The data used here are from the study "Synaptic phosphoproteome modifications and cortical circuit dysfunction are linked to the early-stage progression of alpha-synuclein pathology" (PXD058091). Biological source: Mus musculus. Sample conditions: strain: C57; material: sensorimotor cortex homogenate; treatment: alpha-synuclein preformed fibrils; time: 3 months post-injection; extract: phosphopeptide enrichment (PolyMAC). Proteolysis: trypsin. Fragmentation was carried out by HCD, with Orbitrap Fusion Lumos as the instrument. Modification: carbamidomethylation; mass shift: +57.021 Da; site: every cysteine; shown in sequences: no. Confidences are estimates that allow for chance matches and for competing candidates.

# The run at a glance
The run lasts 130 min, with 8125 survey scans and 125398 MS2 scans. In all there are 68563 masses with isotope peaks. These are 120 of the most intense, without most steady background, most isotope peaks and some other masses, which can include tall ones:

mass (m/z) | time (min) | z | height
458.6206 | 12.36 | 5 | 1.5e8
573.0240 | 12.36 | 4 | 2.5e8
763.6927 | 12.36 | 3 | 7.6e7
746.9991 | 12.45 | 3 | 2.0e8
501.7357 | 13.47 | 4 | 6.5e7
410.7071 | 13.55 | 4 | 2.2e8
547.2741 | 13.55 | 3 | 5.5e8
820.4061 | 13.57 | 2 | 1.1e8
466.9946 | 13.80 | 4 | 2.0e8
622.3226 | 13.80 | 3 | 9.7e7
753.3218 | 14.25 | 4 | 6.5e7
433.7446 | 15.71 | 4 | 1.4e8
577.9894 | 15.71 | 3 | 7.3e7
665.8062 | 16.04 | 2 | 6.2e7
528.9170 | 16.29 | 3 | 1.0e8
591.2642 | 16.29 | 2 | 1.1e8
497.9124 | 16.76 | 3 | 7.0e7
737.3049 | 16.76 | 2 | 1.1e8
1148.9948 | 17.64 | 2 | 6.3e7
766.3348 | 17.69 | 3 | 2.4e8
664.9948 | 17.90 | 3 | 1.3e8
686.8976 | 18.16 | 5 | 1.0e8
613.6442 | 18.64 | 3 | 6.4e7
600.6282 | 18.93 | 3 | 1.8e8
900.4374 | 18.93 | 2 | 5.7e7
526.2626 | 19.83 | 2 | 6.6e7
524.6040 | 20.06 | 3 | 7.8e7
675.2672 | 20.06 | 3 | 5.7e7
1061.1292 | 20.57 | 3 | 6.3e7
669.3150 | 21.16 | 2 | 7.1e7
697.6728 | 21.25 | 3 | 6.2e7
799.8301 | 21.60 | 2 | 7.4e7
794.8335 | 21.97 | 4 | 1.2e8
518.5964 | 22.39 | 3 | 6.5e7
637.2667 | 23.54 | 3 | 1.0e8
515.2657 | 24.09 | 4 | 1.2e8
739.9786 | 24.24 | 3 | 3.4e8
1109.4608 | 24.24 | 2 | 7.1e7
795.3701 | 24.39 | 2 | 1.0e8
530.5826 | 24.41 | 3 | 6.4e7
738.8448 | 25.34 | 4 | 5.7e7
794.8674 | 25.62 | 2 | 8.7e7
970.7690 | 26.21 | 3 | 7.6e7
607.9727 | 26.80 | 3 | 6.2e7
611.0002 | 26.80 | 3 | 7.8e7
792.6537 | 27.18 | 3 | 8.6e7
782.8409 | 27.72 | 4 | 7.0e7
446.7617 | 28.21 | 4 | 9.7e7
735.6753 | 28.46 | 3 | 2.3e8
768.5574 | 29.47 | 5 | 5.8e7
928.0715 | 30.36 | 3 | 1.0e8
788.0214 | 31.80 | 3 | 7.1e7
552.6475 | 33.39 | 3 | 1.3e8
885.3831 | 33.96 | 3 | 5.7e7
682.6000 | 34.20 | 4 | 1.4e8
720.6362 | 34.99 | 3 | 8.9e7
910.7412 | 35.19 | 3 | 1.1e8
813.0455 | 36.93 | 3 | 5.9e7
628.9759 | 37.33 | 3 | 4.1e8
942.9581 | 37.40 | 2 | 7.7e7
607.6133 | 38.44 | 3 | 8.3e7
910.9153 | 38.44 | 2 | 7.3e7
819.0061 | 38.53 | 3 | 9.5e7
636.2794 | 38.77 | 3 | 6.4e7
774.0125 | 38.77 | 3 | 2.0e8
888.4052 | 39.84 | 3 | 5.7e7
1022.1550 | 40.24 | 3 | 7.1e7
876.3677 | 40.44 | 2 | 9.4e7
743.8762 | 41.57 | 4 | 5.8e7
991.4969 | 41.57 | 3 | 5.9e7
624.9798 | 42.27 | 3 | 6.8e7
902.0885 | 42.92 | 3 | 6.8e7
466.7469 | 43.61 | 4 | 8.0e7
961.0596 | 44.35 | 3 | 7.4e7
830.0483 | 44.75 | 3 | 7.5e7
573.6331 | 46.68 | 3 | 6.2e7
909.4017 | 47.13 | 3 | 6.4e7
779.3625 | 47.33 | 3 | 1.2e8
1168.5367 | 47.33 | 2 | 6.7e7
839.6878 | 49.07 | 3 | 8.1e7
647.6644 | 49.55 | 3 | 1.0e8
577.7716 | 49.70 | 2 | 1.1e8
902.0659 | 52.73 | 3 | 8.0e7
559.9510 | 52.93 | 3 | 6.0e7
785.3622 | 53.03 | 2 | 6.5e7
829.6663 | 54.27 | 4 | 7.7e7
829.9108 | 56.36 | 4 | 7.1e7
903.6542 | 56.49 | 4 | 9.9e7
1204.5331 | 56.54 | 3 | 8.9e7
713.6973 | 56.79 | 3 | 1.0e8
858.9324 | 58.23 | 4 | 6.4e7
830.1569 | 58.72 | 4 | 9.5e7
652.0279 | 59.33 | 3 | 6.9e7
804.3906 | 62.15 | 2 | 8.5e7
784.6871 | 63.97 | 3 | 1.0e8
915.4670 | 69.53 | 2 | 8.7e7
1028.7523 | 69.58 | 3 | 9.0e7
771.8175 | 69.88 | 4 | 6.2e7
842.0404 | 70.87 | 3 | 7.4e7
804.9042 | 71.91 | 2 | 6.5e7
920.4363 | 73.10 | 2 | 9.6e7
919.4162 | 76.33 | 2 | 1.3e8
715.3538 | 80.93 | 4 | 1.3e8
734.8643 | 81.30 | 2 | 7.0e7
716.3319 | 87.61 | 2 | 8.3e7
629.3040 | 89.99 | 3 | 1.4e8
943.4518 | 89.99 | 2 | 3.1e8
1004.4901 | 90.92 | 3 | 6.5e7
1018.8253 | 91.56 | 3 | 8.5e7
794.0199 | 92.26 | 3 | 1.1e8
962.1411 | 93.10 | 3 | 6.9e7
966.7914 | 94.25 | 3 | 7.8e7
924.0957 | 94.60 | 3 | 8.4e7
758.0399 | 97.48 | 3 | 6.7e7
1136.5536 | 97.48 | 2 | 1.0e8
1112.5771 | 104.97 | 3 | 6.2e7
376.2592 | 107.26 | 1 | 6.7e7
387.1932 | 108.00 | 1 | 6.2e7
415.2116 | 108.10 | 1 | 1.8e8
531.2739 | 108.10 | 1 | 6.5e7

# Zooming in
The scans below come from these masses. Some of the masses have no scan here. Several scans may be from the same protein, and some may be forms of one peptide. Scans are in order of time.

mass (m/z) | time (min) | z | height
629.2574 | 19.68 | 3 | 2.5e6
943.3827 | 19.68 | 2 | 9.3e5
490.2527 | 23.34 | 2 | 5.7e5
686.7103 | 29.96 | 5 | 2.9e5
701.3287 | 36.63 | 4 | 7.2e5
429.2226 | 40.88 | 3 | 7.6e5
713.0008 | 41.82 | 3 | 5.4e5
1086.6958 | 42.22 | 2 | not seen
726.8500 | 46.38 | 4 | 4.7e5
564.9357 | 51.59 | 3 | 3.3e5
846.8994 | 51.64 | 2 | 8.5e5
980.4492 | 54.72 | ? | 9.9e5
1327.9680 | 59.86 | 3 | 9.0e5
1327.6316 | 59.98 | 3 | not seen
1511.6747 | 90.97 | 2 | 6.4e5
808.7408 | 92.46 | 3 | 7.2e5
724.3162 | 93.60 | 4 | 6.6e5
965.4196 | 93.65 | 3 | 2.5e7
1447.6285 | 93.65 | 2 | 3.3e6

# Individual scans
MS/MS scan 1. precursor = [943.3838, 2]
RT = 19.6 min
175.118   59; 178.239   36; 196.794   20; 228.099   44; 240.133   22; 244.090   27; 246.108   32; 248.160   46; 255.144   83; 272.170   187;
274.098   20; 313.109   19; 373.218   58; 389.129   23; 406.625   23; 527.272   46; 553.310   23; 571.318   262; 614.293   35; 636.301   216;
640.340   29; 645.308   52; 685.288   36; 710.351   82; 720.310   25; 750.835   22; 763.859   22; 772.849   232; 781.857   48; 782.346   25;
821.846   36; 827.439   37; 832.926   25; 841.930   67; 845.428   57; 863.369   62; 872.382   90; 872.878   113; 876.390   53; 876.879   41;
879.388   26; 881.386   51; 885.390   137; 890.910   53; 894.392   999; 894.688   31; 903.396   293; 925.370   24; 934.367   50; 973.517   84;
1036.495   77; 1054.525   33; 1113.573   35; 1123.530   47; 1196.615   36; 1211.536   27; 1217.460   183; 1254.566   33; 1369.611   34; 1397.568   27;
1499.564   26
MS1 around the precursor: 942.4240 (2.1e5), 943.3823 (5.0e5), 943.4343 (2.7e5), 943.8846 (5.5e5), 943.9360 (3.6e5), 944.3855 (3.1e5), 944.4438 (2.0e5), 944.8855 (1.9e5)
What it could be:
1. AGDSADMSPCRS(ph)PTTPR - confident
Protein: Ras-specific guanine nucleotide-releasing factor 2 (Rasgrf2, P70392)
Marked peaks:
| m/z | ion |
|---|---|
| 175.118 | y1 |
| 244.090 | b3 |
| 255.144 | y2-NH3 |
| 272.170 | y2 |
| 313.109 | b4-H2O |
| 373.218 | y3 |
| 389.129 | int. DSAD |
| 553.310 | y5-H2O |
| 571.318 | y5 |
| 636.301 | y11-H3PO4²⁺ |
| 640.340 | y6-H3PO4 |
| 685.288 | y11²⁺ |
| 720.310 | y6-H2O |
| 772.849 | y14-H3PO4²⁺ |
| 894.392 | precursor-H3PO4²⁺ |
| 934.367 | precursor-H2O²⁺ |
| 1217.460 | b12-H3PO4 |

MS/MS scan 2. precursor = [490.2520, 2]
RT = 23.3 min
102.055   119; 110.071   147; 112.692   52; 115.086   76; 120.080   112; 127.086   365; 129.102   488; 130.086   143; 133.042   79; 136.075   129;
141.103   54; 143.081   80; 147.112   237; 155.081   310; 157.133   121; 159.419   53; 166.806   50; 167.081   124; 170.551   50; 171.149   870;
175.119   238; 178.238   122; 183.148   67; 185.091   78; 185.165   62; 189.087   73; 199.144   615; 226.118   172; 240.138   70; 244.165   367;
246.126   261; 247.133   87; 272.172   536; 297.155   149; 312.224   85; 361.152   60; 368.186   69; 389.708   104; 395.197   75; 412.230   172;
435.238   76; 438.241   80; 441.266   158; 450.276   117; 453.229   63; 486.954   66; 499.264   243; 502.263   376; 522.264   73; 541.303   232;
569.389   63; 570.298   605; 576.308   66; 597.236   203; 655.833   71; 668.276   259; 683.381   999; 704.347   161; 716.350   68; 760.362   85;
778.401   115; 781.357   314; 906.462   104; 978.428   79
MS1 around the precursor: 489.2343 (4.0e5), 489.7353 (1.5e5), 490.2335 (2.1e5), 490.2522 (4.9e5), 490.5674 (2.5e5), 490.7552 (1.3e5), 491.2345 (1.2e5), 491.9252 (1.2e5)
What it could be:
1. VVLASAS(ph)PR - confident
Protein: Uncharacterized protein (1810009N02Rik, Q9D927)
Marked peaks:
| m/z | ion |
|---|---|
| 171.149 | a2 |
| 175.119 | y1 |
| 199.144 | b2 |
| 272.172 | y2 |
| 312.224 | b3 |
| 412.230 | y4-H3PO4 |
| 441.266 | precursor-H3PO4²⁺ |
| 499.264 | y5-H3PO4 |
| 570.298 | y6-H3PO4 |
| 597.236 | y5 |
| 668.276 | y6 |
| 683.381 | y7-H3PO4 |
| 781.357 | y7 |

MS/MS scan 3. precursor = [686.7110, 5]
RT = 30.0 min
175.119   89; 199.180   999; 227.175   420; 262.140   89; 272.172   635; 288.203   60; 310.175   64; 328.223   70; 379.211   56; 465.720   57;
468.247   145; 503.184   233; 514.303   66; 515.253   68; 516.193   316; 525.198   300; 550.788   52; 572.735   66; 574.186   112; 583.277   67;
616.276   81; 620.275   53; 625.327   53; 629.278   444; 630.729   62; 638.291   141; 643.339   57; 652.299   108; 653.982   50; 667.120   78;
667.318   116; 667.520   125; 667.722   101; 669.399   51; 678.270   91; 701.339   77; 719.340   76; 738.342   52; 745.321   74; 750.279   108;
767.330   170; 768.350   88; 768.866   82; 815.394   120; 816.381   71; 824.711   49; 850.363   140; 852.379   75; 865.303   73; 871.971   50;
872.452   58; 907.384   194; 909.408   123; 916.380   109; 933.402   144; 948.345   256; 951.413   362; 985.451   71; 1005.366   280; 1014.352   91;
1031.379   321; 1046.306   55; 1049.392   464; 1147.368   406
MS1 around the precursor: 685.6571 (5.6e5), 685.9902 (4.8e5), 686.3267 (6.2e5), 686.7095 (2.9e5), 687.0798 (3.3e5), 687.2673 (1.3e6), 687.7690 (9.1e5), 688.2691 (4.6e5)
What it could be: unidentified

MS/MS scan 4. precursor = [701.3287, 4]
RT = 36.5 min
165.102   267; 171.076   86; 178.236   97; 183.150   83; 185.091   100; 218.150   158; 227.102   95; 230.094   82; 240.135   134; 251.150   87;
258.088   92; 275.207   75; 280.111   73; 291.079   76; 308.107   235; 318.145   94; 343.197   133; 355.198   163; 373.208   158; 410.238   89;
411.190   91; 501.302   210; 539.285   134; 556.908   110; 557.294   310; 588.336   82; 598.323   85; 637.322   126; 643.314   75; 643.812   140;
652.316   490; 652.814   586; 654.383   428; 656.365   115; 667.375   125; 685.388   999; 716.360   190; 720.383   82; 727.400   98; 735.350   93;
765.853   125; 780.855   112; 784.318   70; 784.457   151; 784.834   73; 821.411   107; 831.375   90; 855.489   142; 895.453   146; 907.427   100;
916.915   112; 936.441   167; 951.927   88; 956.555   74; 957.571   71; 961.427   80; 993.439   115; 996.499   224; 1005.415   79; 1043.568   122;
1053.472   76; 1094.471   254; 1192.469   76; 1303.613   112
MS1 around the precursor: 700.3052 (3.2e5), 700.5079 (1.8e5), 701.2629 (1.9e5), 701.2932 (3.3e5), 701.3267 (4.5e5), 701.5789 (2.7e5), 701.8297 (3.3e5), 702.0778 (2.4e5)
What it could be:
1. HIKEEPLS(ph)EEEPCTSTAVPSPEKK - probable
Protein: Nucleolar protein 58 (Nop58, Q6DFW4)
Marked peaks:
| m/z | ion |
|---|---|
| 251.150 | b2 |
| 275.207 | y2 |
| 343.197 | y6²⁺ |
| 355.198 | int. PEK |
| 411.190 | int. PSPE |
| 501.302 | y4 |
| 539.285 | int. PSPEK |
| 588.336 | y5 |
| 637.322 | b5 |
| 643.812 | y12-H2O²⁺ |
| 652.316 | b11-H3PO4²⁺ |
| 652.814 | b11-H3PO4²⁺ M+1 |
| 667.375 | y6-H2O |
| 685.388 | y6 |
| 716.360 | b6-H2O |
| 780.855 | b13-H3PO4²⁺ |
| 784.457 | y7 |
| 831.375 | b14-H3PO4²⁺ |
| 855.489 | y8 |
| 956.555 | y9 |
| 1043.568 | y10 |
| 1303.613 | b11-H3PO4 |

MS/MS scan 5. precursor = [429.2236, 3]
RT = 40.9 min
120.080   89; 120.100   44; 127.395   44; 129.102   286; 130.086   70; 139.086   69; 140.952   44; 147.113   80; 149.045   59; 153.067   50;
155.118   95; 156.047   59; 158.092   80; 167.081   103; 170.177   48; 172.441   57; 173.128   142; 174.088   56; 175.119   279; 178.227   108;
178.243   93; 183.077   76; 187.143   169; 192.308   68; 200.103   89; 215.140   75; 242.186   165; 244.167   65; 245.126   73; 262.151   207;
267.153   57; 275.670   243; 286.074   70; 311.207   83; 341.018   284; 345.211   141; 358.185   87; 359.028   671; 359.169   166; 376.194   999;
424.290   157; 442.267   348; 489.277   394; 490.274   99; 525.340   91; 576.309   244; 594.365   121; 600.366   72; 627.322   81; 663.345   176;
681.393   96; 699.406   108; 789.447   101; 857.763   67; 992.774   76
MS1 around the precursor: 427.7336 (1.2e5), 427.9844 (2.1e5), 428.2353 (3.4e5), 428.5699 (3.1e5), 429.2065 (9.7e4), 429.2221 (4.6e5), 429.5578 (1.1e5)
What it could be:
1. KLS(ph)LTSSLNSR - likely
2. KLSLT(ph)SSLNSR - unlikely
Protein: Ras-specific guanine nucleotide-releasing factor 2 (Rasgrf2, P70392)
Marked peaks for the leading candidate:
| m/z | ion |
|---|---|
| 158.092 | y1-NH3 |
| 175.119 | y1 |
| 187.143 | int. LT-CO |
| 215.140 | int. LT |
| 242.186 | b2 |
| 245.126 | y2-NH3 |
| 262.151 | y2 |
| 311.207 | b3-H3PO4 |
| 358.185 | y3-H2O |
| 359.169 | y3-NH3 |
| 376.194 | y3 |
| 424.290 | b4-H3PO4 |
| 489.277 | y4 |
| 525.340 | b5-H3PO4 |
| 576.309 | y5 |
| 663.345 | y6 |
| 699.406 | b7-H3PO4 |

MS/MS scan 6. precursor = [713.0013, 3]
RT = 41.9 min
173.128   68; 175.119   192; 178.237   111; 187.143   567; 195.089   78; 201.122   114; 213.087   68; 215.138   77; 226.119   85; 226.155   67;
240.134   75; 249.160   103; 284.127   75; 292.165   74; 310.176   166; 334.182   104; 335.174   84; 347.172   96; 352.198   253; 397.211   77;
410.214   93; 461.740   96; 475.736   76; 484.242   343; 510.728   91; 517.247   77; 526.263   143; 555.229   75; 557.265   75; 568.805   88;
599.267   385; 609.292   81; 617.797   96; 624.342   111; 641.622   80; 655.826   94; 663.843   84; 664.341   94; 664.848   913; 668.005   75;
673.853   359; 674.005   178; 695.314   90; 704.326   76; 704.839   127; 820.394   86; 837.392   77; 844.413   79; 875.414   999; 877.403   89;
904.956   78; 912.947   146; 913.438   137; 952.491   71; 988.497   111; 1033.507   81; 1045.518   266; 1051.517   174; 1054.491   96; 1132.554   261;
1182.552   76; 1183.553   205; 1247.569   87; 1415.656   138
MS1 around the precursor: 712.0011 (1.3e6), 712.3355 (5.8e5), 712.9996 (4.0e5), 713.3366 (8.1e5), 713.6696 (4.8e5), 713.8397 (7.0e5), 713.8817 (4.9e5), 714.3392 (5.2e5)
What it could be:
1. TIHGSKS(ph)VDSGIYLDSSYK - probable
2. TIHGS(ph)KSVDSGIYLDSSYK - unlikely
Protein: Caspase-3 (Casp3, P70677)
Marked peaks for the leading candidate:
| m/z | ion |
|---|---|
| 187.143 | a2 |
| 195.089 | int. HG |
| 215.138 | b2 |
| 292.165 | y2-H2O |
| 310.176 | y2 |
| 352.198 | b3 |
| 397.211 | y3 |
| 410.214 | int. HGSK |
| 484.242 | y4 |
| 526.263 | b11-H3PO4²⁺ |
| 599.267 | y5 |
| 624.342 | b6 |
| 641.622 | y17³⁺ |
| 664.341 | b13-H3PO4²⁺ |
| 704.326 | b13-H2O²⁺ |
| 844.413 | y16-H3PO4²⁺ |
| 875.414 | y7 |
| 912.947 | y17-H3PO4²⁺ |
| 988.497 | y8 |
| 1045.518 | y9 |
| 1051.517 | b11-H3PO4 |
| 1132.554 | y10 |
| 1247.569 | y11 |
| 1415.656 | y13-H3PO4 |

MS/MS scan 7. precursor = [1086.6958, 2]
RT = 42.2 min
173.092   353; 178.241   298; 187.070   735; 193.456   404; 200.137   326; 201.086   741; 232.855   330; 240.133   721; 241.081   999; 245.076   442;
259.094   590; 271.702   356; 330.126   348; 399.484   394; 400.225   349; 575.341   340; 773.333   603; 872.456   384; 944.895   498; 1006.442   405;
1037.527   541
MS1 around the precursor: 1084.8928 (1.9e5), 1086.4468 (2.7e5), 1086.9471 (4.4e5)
What it could be: not identified

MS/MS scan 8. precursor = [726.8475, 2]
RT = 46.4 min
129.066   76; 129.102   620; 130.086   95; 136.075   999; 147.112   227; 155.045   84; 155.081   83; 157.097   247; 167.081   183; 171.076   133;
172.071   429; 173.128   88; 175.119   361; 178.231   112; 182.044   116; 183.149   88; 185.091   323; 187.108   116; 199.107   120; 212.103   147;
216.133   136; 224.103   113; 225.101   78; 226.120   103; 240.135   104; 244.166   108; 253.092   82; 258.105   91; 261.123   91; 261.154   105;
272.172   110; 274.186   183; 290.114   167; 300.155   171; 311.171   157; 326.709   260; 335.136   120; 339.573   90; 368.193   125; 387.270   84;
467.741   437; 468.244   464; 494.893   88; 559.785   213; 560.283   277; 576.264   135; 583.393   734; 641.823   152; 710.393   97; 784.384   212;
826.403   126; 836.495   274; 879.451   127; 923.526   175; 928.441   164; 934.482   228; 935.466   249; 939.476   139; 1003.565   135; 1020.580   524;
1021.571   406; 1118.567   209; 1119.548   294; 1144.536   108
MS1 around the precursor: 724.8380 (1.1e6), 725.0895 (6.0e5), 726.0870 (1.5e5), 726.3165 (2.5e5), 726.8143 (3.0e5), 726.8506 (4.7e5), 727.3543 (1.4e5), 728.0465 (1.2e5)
What it could be:
1. GNYPSPSS(ph)PVIVR - probable
2. GNYPSPS(ph)SPVIVR - unlikely
Protein: Unconventional myosin-IXa (Myo9a, Q8C170)
Marked peaks for the leading candidate:
| m/z | ion |
|---|---|
| 136.075 | immonium Y |
| 155.045 | b2-NH3 |
| 157.097 | int. PS-CO |
| 167.081 | int. PS-H2O |
| 172.071 | b2 |
| 175.119 | y1 |
| 185.091 | int. PS |
| 261.123 | int. YP |
| 274.186 | y2 |
| 326.709 | y6-H3PO4²⁺ |
| 335.136 | b3 |
| 387.270 | y3 |
| 467.741 | y8²⁺ |
| 468.244 | y8²⁺ M+1 |
| 559.785 | y10²⁺ |
| 560.283 | y10²⁺ M+1 |
| 583.393 | y5 |
| 836.495 | y8-H3PO4 |
| 923.526 | y9-H3PO4 |
| 934.482 | y8 |
| 1020.580 | y10-H3PO4 |
| 1118.567 | y10 |

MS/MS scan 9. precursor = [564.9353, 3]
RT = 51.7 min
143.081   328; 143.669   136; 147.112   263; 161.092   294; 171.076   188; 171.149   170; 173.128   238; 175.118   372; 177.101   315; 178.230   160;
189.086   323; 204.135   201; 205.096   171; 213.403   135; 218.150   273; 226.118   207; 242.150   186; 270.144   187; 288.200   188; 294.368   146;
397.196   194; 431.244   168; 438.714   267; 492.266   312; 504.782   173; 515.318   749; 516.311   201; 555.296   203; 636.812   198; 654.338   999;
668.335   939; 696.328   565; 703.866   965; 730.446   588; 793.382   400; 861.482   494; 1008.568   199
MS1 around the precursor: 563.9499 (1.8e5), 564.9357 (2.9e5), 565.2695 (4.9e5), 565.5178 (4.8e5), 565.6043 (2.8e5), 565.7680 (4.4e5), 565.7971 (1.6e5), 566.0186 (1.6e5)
What it could be:
1. STVS(ph)ETFMSKPSIAK - probable
Protein: SLIT-ROBO Rho GTPase-activating protein 2 (Srgap2, Q91Z67)
Marked peaks:
| m/z | ion |
|---|---|
| 147.112 | y1 |
| 161.092 | a2 |
| 171.076 | b2-H2O |
| 189.086 | b2 |
| 218.150 | y2 |
| 270.144 | b3-H2O |
| 431.244 | y8²⁺ |
| 504.782 | y9²⁺ |
| 515.318 | y5 |
| 555.296 | y10²⁺ |
| 654.338 | y12-H3PO4²⁺ |
| 703.866 | y13-H3PO4²⁺ |
| 730.446 | y7 |
| 861.482 | y8 |
| 1008.568 | y9 |

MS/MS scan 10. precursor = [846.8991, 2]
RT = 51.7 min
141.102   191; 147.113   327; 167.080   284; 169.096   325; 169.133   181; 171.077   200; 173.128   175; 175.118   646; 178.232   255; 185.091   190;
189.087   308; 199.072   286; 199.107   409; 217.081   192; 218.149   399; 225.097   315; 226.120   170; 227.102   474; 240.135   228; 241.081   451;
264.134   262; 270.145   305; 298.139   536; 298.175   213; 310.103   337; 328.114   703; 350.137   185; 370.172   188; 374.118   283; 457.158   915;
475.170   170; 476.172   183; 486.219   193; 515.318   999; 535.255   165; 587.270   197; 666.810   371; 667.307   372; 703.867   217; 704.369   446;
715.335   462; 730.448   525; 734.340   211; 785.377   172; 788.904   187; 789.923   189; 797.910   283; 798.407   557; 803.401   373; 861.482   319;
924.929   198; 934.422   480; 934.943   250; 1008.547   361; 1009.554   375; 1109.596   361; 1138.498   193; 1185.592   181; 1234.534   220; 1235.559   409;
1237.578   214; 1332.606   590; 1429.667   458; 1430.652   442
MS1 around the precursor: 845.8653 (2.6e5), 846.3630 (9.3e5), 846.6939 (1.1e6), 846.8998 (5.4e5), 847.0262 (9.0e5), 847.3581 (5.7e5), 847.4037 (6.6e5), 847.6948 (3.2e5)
The same neutral mass as scan 9, at another charge and at about the same time. Shared peaks include that scan's b2, y1, y2, y5, y7, y8 and y9.
What it could be:
1. STVS(ph)ETFMSKPSIAK - probable
Protein: SLIT-ROBO Rho GTPase-activating protein 2 (Srgap2, Q91Z67)
Marked peaks:
| m/z | ion |
|---|---|
| 147.113 | y1 |
| 171.077 | b2-H2O |
| 189.087 | b2 |
| 218.149 | y2 |
| 270.145 | b3-H2O |
| 298.175 | int. PSI |
| 486.219 | b5-H3PO4 |
| 515.318 | y5 |
| 587.270 | b6-H3PO4 |
| 703.867 | y13-H3PO4²⁺ |
| 730.448 | y7 |
| 734.340 | b7-H3PO4 |
| 797.910 | precursor-H3PO4²⁺ |
| 861.482 | y8 |
| 1008.547 | y9 |
| 1009.554 | y9 M+1 |
| 1109.596 | y10 |

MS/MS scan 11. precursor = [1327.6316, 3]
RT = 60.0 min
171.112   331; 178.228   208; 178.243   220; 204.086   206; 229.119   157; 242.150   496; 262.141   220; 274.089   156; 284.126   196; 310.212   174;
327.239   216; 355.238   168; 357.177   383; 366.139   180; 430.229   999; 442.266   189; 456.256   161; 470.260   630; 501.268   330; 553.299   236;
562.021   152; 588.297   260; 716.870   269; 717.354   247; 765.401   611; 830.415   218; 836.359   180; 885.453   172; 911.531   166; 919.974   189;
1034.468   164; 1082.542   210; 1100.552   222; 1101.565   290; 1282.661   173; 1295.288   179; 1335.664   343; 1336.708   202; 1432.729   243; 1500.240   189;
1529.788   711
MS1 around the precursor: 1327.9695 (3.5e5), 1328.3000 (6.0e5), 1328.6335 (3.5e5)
What it could be:
1. IGALDLTNSSSSSSPTTTTHS(ph)PAASPPPHTAVLESAPADK - unlikely
2. IGALDLTNSSSSSS(ph)PTTTTHSPAASPPPHTAVLESAPADK - unlikely
3. IGALDLTNSSSSSSPTTTTHSPAAS(ph)PPPHTAVLESAPADK - unlikely
4. IGALDLTNSSSSS(ph)SPTTTTHSPAASPPPHTAVLESAPADK - unlikely
Protein: Ras-specific guanine nucleotide-releasing factor 2 (Rasgrf2, P70392), if the peptide is right
Marked peaks for the leading candidate:
| m/z | ion |
|---|---|
| 171.112 | b2 |
| 229.119 | int. LD |
| 242.150 | b3 |
| 262.141 | y2 |
| 284.126 | int. PAD |
| 327.239 | a4 |
| 355.238 | b4 |
| 357.177 | int. GALD |
| 430.229 | y4 |
| 442.266 | a5 |
| 470.260 | b5 |
| 501.268 | y5 |
| 588.297 | y6 |
| 716.870 | y14²⁺ |
| 717.354 | y7 |
| 765.401 | y15²⁺ |
| 830.415 | y8 |
| 885.453 | b9 |
| 919.974 | y19-NH3²⁺ |
| 1101.565 | y11 |
| 1335.664 | y13 |
| 1432.729 | y14 |
| 1529.788 | y15 |

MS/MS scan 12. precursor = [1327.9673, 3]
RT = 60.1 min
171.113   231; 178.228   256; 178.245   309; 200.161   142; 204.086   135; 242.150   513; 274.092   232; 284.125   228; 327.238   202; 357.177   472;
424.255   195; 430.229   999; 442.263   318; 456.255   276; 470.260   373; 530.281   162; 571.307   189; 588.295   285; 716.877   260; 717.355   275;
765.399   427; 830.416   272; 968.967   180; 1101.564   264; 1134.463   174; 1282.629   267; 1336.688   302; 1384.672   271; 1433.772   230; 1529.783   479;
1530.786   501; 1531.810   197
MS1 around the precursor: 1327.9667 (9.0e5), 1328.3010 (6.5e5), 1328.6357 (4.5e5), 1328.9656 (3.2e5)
What it could be:
1. IGALDLTNSSSSSSPTTTTHS(ph)PAASPPPHTAVLESAPADK picked at isotope +1 - unlikely
2. IGALDLTNSSSSSS(ph)PTTTTHSPAASPPPHTAVLESAPADK picked at isotope +1 - unlikely
3. IGALDLTNSSSSSSPTTTTHSPAAS(ph)PPPHTAVLESAPADK picked at isotope +1 - unlikely
Protein: Ras-specific guanine nucleotide-releasing factor 2 (Rasgrf2, P70392), if the peptide is right
Marked peaks for the leading candidate:
| m/z | ion |
|---|---|
| 171.113 | b2 |
| 242.150 | b3 |
| 284.125 | int. PAD |
| 357.177 | int. GALD |
| 430.229 | y4 |
| 442.263 | a5 |
| 470.260 | b5 |
| 588.295 | y6 |
| 716.877 | y14²⁺ |
| 717.355 | y7 |
| 765.399 | y15²⁺ |
| 830.416 | y8 |
| 1101.564 | y11 |
| 1282.629 | y25²⁺ |
| 1529.783 | y15 |
| 1530.786 | y15 M+1 |

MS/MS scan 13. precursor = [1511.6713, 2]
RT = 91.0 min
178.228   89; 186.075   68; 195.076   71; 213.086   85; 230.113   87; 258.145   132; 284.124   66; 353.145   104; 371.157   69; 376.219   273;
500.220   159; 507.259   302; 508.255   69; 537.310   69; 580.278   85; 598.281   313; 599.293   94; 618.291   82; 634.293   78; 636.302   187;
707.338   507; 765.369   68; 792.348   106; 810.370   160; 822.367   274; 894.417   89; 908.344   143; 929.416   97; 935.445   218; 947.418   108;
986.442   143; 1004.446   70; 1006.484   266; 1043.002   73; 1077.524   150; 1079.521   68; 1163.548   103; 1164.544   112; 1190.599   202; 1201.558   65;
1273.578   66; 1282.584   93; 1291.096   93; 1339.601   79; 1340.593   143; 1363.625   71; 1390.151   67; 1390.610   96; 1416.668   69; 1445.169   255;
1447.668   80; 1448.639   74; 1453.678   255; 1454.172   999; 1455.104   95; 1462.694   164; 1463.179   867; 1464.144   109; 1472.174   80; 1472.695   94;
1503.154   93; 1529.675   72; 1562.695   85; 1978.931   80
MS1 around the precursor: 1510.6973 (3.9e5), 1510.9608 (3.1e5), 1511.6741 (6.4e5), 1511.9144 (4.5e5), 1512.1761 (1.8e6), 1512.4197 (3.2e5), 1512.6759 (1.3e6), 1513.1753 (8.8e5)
What it could be:
1. KSEPSS(ph)PDHGSSAIEQDLAALDAEMTQK - likely
2. KSEPS(ph)SPDHGSSAIEQDLAALDAEMTQK - unlikely
3. KS(ph)EPSSPDHGSSAIEQDLAALDAEMTQK - unlikely
Protein: 1-phosphatidylinositol 4,5-bisphosphate phosphodiesterase beta-1 (Plcb1, Q9Z1B3)
Marked peaks for the leading candidate:
| m/z | ion |
|---|---|
| 258.145 | y2-NH3 |
| 376.219 | y3 |
| 507.259 | y4 |
| 598.281 | b6-H3PO4 |
| 618.291 | y5-H2O |
| 636.302 | y5 |
| 707.338 | y6 |
| 810.370 | b8-H3PO4 |
| 822.367 | y7 |
| 908.344 | b8 |
| 935.445 | y8 |
| 947.418 | b9-H3PO4 |
| 1004.446 | b10-H3PO4 |
| 1006.484 | y9 |
| 1077.524 | y10 |
| 1190.599 | y11 |
| 1339.601 | y25²⁺ |
| 1416.668 | y13-NH3 |
| 1462.694 | precursor-H3PO4²⁺ |
| 1503.154 | precursor-NH3²⁺ |

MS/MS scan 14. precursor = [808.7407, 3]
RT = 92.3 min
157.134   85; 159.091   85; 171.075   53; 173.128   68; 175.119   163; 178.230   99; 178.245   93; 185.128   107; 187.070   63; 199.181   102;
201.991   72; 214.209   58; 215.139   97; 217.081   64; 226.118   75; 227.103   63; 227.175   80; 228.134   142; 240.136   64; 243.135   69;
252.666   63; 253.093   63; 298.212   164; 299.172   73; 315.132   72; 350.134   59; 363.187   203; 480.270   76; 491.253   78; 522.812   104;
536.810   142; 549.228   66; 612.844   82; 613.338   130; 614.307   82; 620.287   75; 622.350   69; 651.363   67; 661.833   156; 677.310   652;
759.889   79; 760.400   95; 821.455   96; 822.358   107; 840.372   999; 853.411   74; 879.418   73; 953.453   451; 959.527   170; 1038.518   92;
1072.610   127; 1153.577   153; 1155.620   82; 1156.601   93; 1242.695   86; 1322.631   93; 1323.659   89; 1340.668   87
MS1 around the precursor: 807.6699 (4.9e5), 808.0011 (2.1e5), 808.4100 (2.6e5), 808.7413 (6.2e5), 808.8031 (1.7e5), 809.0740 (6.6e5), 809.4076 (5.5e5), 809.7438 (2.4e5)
What it could be:
1. LALLIHNDS(ph)LTSLIYGEQSEK - confident
Protein: Osmosensitive cation channel TMEM63C (Tmem63c, Q8CBX0)
Marked peaks:
| m/z | ion |
|---|---|
| 157.134 | a2 |
| 185.128 | b2 |
| 187.070 | int. GE |
| 199.181 | int. LL-CO |
| 215.139 | int. LT |
| 217.081 | int. SE |
| 227.175 | int. LL |
| 298.212 | b3 |
| 315.132 | int. GEQ |
| 350.134 | int. YGE |
| 363.187 | y3 |
| 480.270 | b9-H3PO4²⁺ |
| 536.810 | b10-H3PO4²⁺ |
| 620.287 | y5 |
| 677.310 | y6 |
| 822.358 | y7-H2O |
| 840.372 | y7 |
| 953.453 | y8 |
| 959.527 | b9-H3PO4 |
| 1072.610 | b10-H3PO4 |
| 1153.577 | y10 |
| 1340.668 | b12-H2O |

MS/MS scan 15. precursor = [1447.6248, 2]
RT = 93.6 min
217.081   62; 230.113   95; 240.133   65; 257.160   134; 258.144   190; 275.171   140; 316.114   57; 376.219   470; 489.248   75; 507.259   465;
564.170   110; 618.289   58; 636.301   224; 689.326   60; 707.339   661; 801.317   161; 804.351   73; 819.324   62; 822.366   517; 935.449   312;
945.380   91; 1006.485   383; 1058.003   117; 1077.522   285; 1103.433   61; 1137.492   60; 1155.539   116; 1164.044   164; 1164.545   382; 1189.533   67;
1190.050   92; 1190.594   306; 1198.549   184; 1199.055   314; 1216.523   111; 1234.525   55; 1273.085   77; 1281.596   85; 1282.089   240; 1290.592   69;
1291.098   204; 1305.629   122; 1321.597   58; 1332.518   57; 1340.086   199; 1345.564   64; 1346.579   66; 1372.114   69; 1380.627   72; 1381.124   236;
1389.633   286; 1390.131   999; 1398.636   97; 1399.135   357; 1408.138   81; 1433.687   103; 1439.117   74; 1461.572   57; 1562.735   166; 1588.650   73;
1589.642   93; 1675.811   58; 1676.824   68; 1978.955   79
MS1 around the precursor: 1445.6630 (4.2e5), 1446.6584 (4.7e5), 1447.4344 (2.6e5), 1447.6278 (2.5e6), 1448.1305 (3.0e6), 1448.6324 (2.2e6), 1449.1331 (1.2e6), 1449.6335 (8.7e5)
What it could be:
1. SEPSS(ph)PDHGSSAIEQDLAALDAEMTQK - probable
2. SEPS(ph)SPDHGSSAIEQDLAALDAEMTQK - unlikely
Protein: 1-phosphatidylinositol 4,5-bisphosphate phosphodiesterase beta-1 (Plcb1, Q9Z1B3)
Marked peaks for the leading candidate:
| m/z | ion |
|---|---|
| 217.081 | b2 |
| 230.113 | int. TQ |
| 257.160 | y2-H2O |
| 258.144 | y2-NH3 |
| 275.171 | y2 |
| 316.114 | int. DAE |
| 376.219 | y3 |
| 489.248 | y4-H2O |
| 507.259 | y4 |
| 564.170 | int. PSS(ph)PD |
| 618.289 | y5-H2O |
| 636.301 | y5 |
| 689.326 | y6-H2O |
| 707.339 | y6 |
| 804.351 | y7-H2O |
| 819.324 | b8-H3PO4 |
| 822.366 | y7 |
| 935.449 | y8 |
| 1006.485 | y9 |
| 1058.003 | y20²⁺ |
| 1077.522 | y10 |
| 1155.539 | y22-NH3²⁺ |
| 1164.044 | y22²⁺ |
| 1164.545 | y22²⁺ M+1 |
| 1198.549 | y23-H3PO4²⁺ |
| 1199.055 | y23-H3PO4²⁺ M+1 |
| 1234.525 | b13-H3PO4 |
| 1290.592 | y25-H3PO4²⁺ |
| 1291.098 | y25-H3PO4²⁺ M+1 |
| 1305.629 | y12 |
| 1332.518 | b13 |
| 1398.636 | precursor-H3PO4²⁺ |
| 1433.687 | y13 |
| 1439.117 | precursor-NH3²⁺ |
| 1562.735 | y14 |
| 1675.811 | y15 |
| 1676.824 | y15 M+1 |

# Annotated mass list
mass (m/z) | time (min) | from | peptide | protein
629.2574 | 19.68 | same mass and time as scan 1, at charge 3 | AGDSADMSPCRS(ph)PTTPR | Rasgrf2
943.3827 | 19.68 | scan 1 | AGDSADMSPCRS(ph)PTTPR | Rasgrf2
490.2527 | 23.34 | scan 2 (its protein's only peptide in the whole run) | VVLASAS(ph)PR | Uncharacterized protein (Q9D927) (rests on one peptide)
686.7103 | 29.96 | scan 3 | not assigned | -
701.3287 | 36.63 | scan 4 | HIKEEPLS(ph)EEEPCTSTAVPSPEKK | Nop58
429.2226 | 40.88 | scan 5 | KLS(ph)LTSSLNSR (site uncertain) | Rasgrf2
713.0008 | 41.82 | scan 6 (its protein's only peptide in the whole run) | TIHGSKS(ph)VDSGIYLDSSYK (site uncertain) | Casp3 (rests on one peptide)
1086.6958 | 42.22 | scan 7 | not assigned | -
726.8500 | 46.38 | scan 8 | GNYPSPSS(ph)PVIVR (site uncertain) | Myo9a
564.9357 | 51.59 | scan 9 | STVS(ph)ETFMSKPSIAK | Srgap2
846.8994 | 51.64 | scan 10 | STVS(ph)ETFMSKPSIAK | Srgap2
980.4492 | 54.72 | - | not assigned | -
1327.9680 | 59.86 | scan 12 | IGALDLTNSSSSSSPTTTTHS(ph)PAASPPPHTAVLESAPADK picked at isotope +1 (only a guess) | Rasgrf2, if the peptide is right
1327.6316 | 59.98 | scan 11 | IGALDLTNSSSSSSPTTTTHS(ph)PAASPPPHTAVLESAPADK (only a guess) | Rasgrf2, if the peptide is right
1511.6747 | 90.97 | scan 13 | KSEPSS(ph)PDHGSSAIEQDLAALDAEMTQK (site uncertain) | Plcb1
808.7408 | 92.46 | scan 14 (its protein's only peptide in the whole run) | LALLIHNDS(ph)LTSLIYGEQSEK | Tmem63c (rests on one peptide)
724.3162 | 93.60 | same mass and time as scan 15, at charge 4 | SEPSS(ph)PDHGSSAIEQDLAALDAEMTQK (site uncertain) | Plcb1
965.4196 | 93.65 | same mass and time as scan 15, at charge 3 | SEPSS(ph)PDHGSSAIEQDLAALDAEMTQK (site uncertain) | Plcb1
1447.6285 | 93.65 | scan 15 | SEPSS(ph)PDHGSSAIEQDLAALDAEMTQK (site uncertain) | Plcb1

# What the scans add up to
- Scans 1 and 5: 2 peptides of Ras-specific guanine nucleotide-releasing factor 2 (Rasgrf2, P70392). These scans cover residues 743-753 and 794-810 of its 1189 residues. Scans 11 and 12 may belong here too.
- Scans 13 and 15: 2 peptides of 1-phosphatidylinositol 4,5-bisphosphate phosphodiesterase beta-1 (Plcb1, Q9Z1B3). These scans cover residues 977-1004 of its 1216 residues.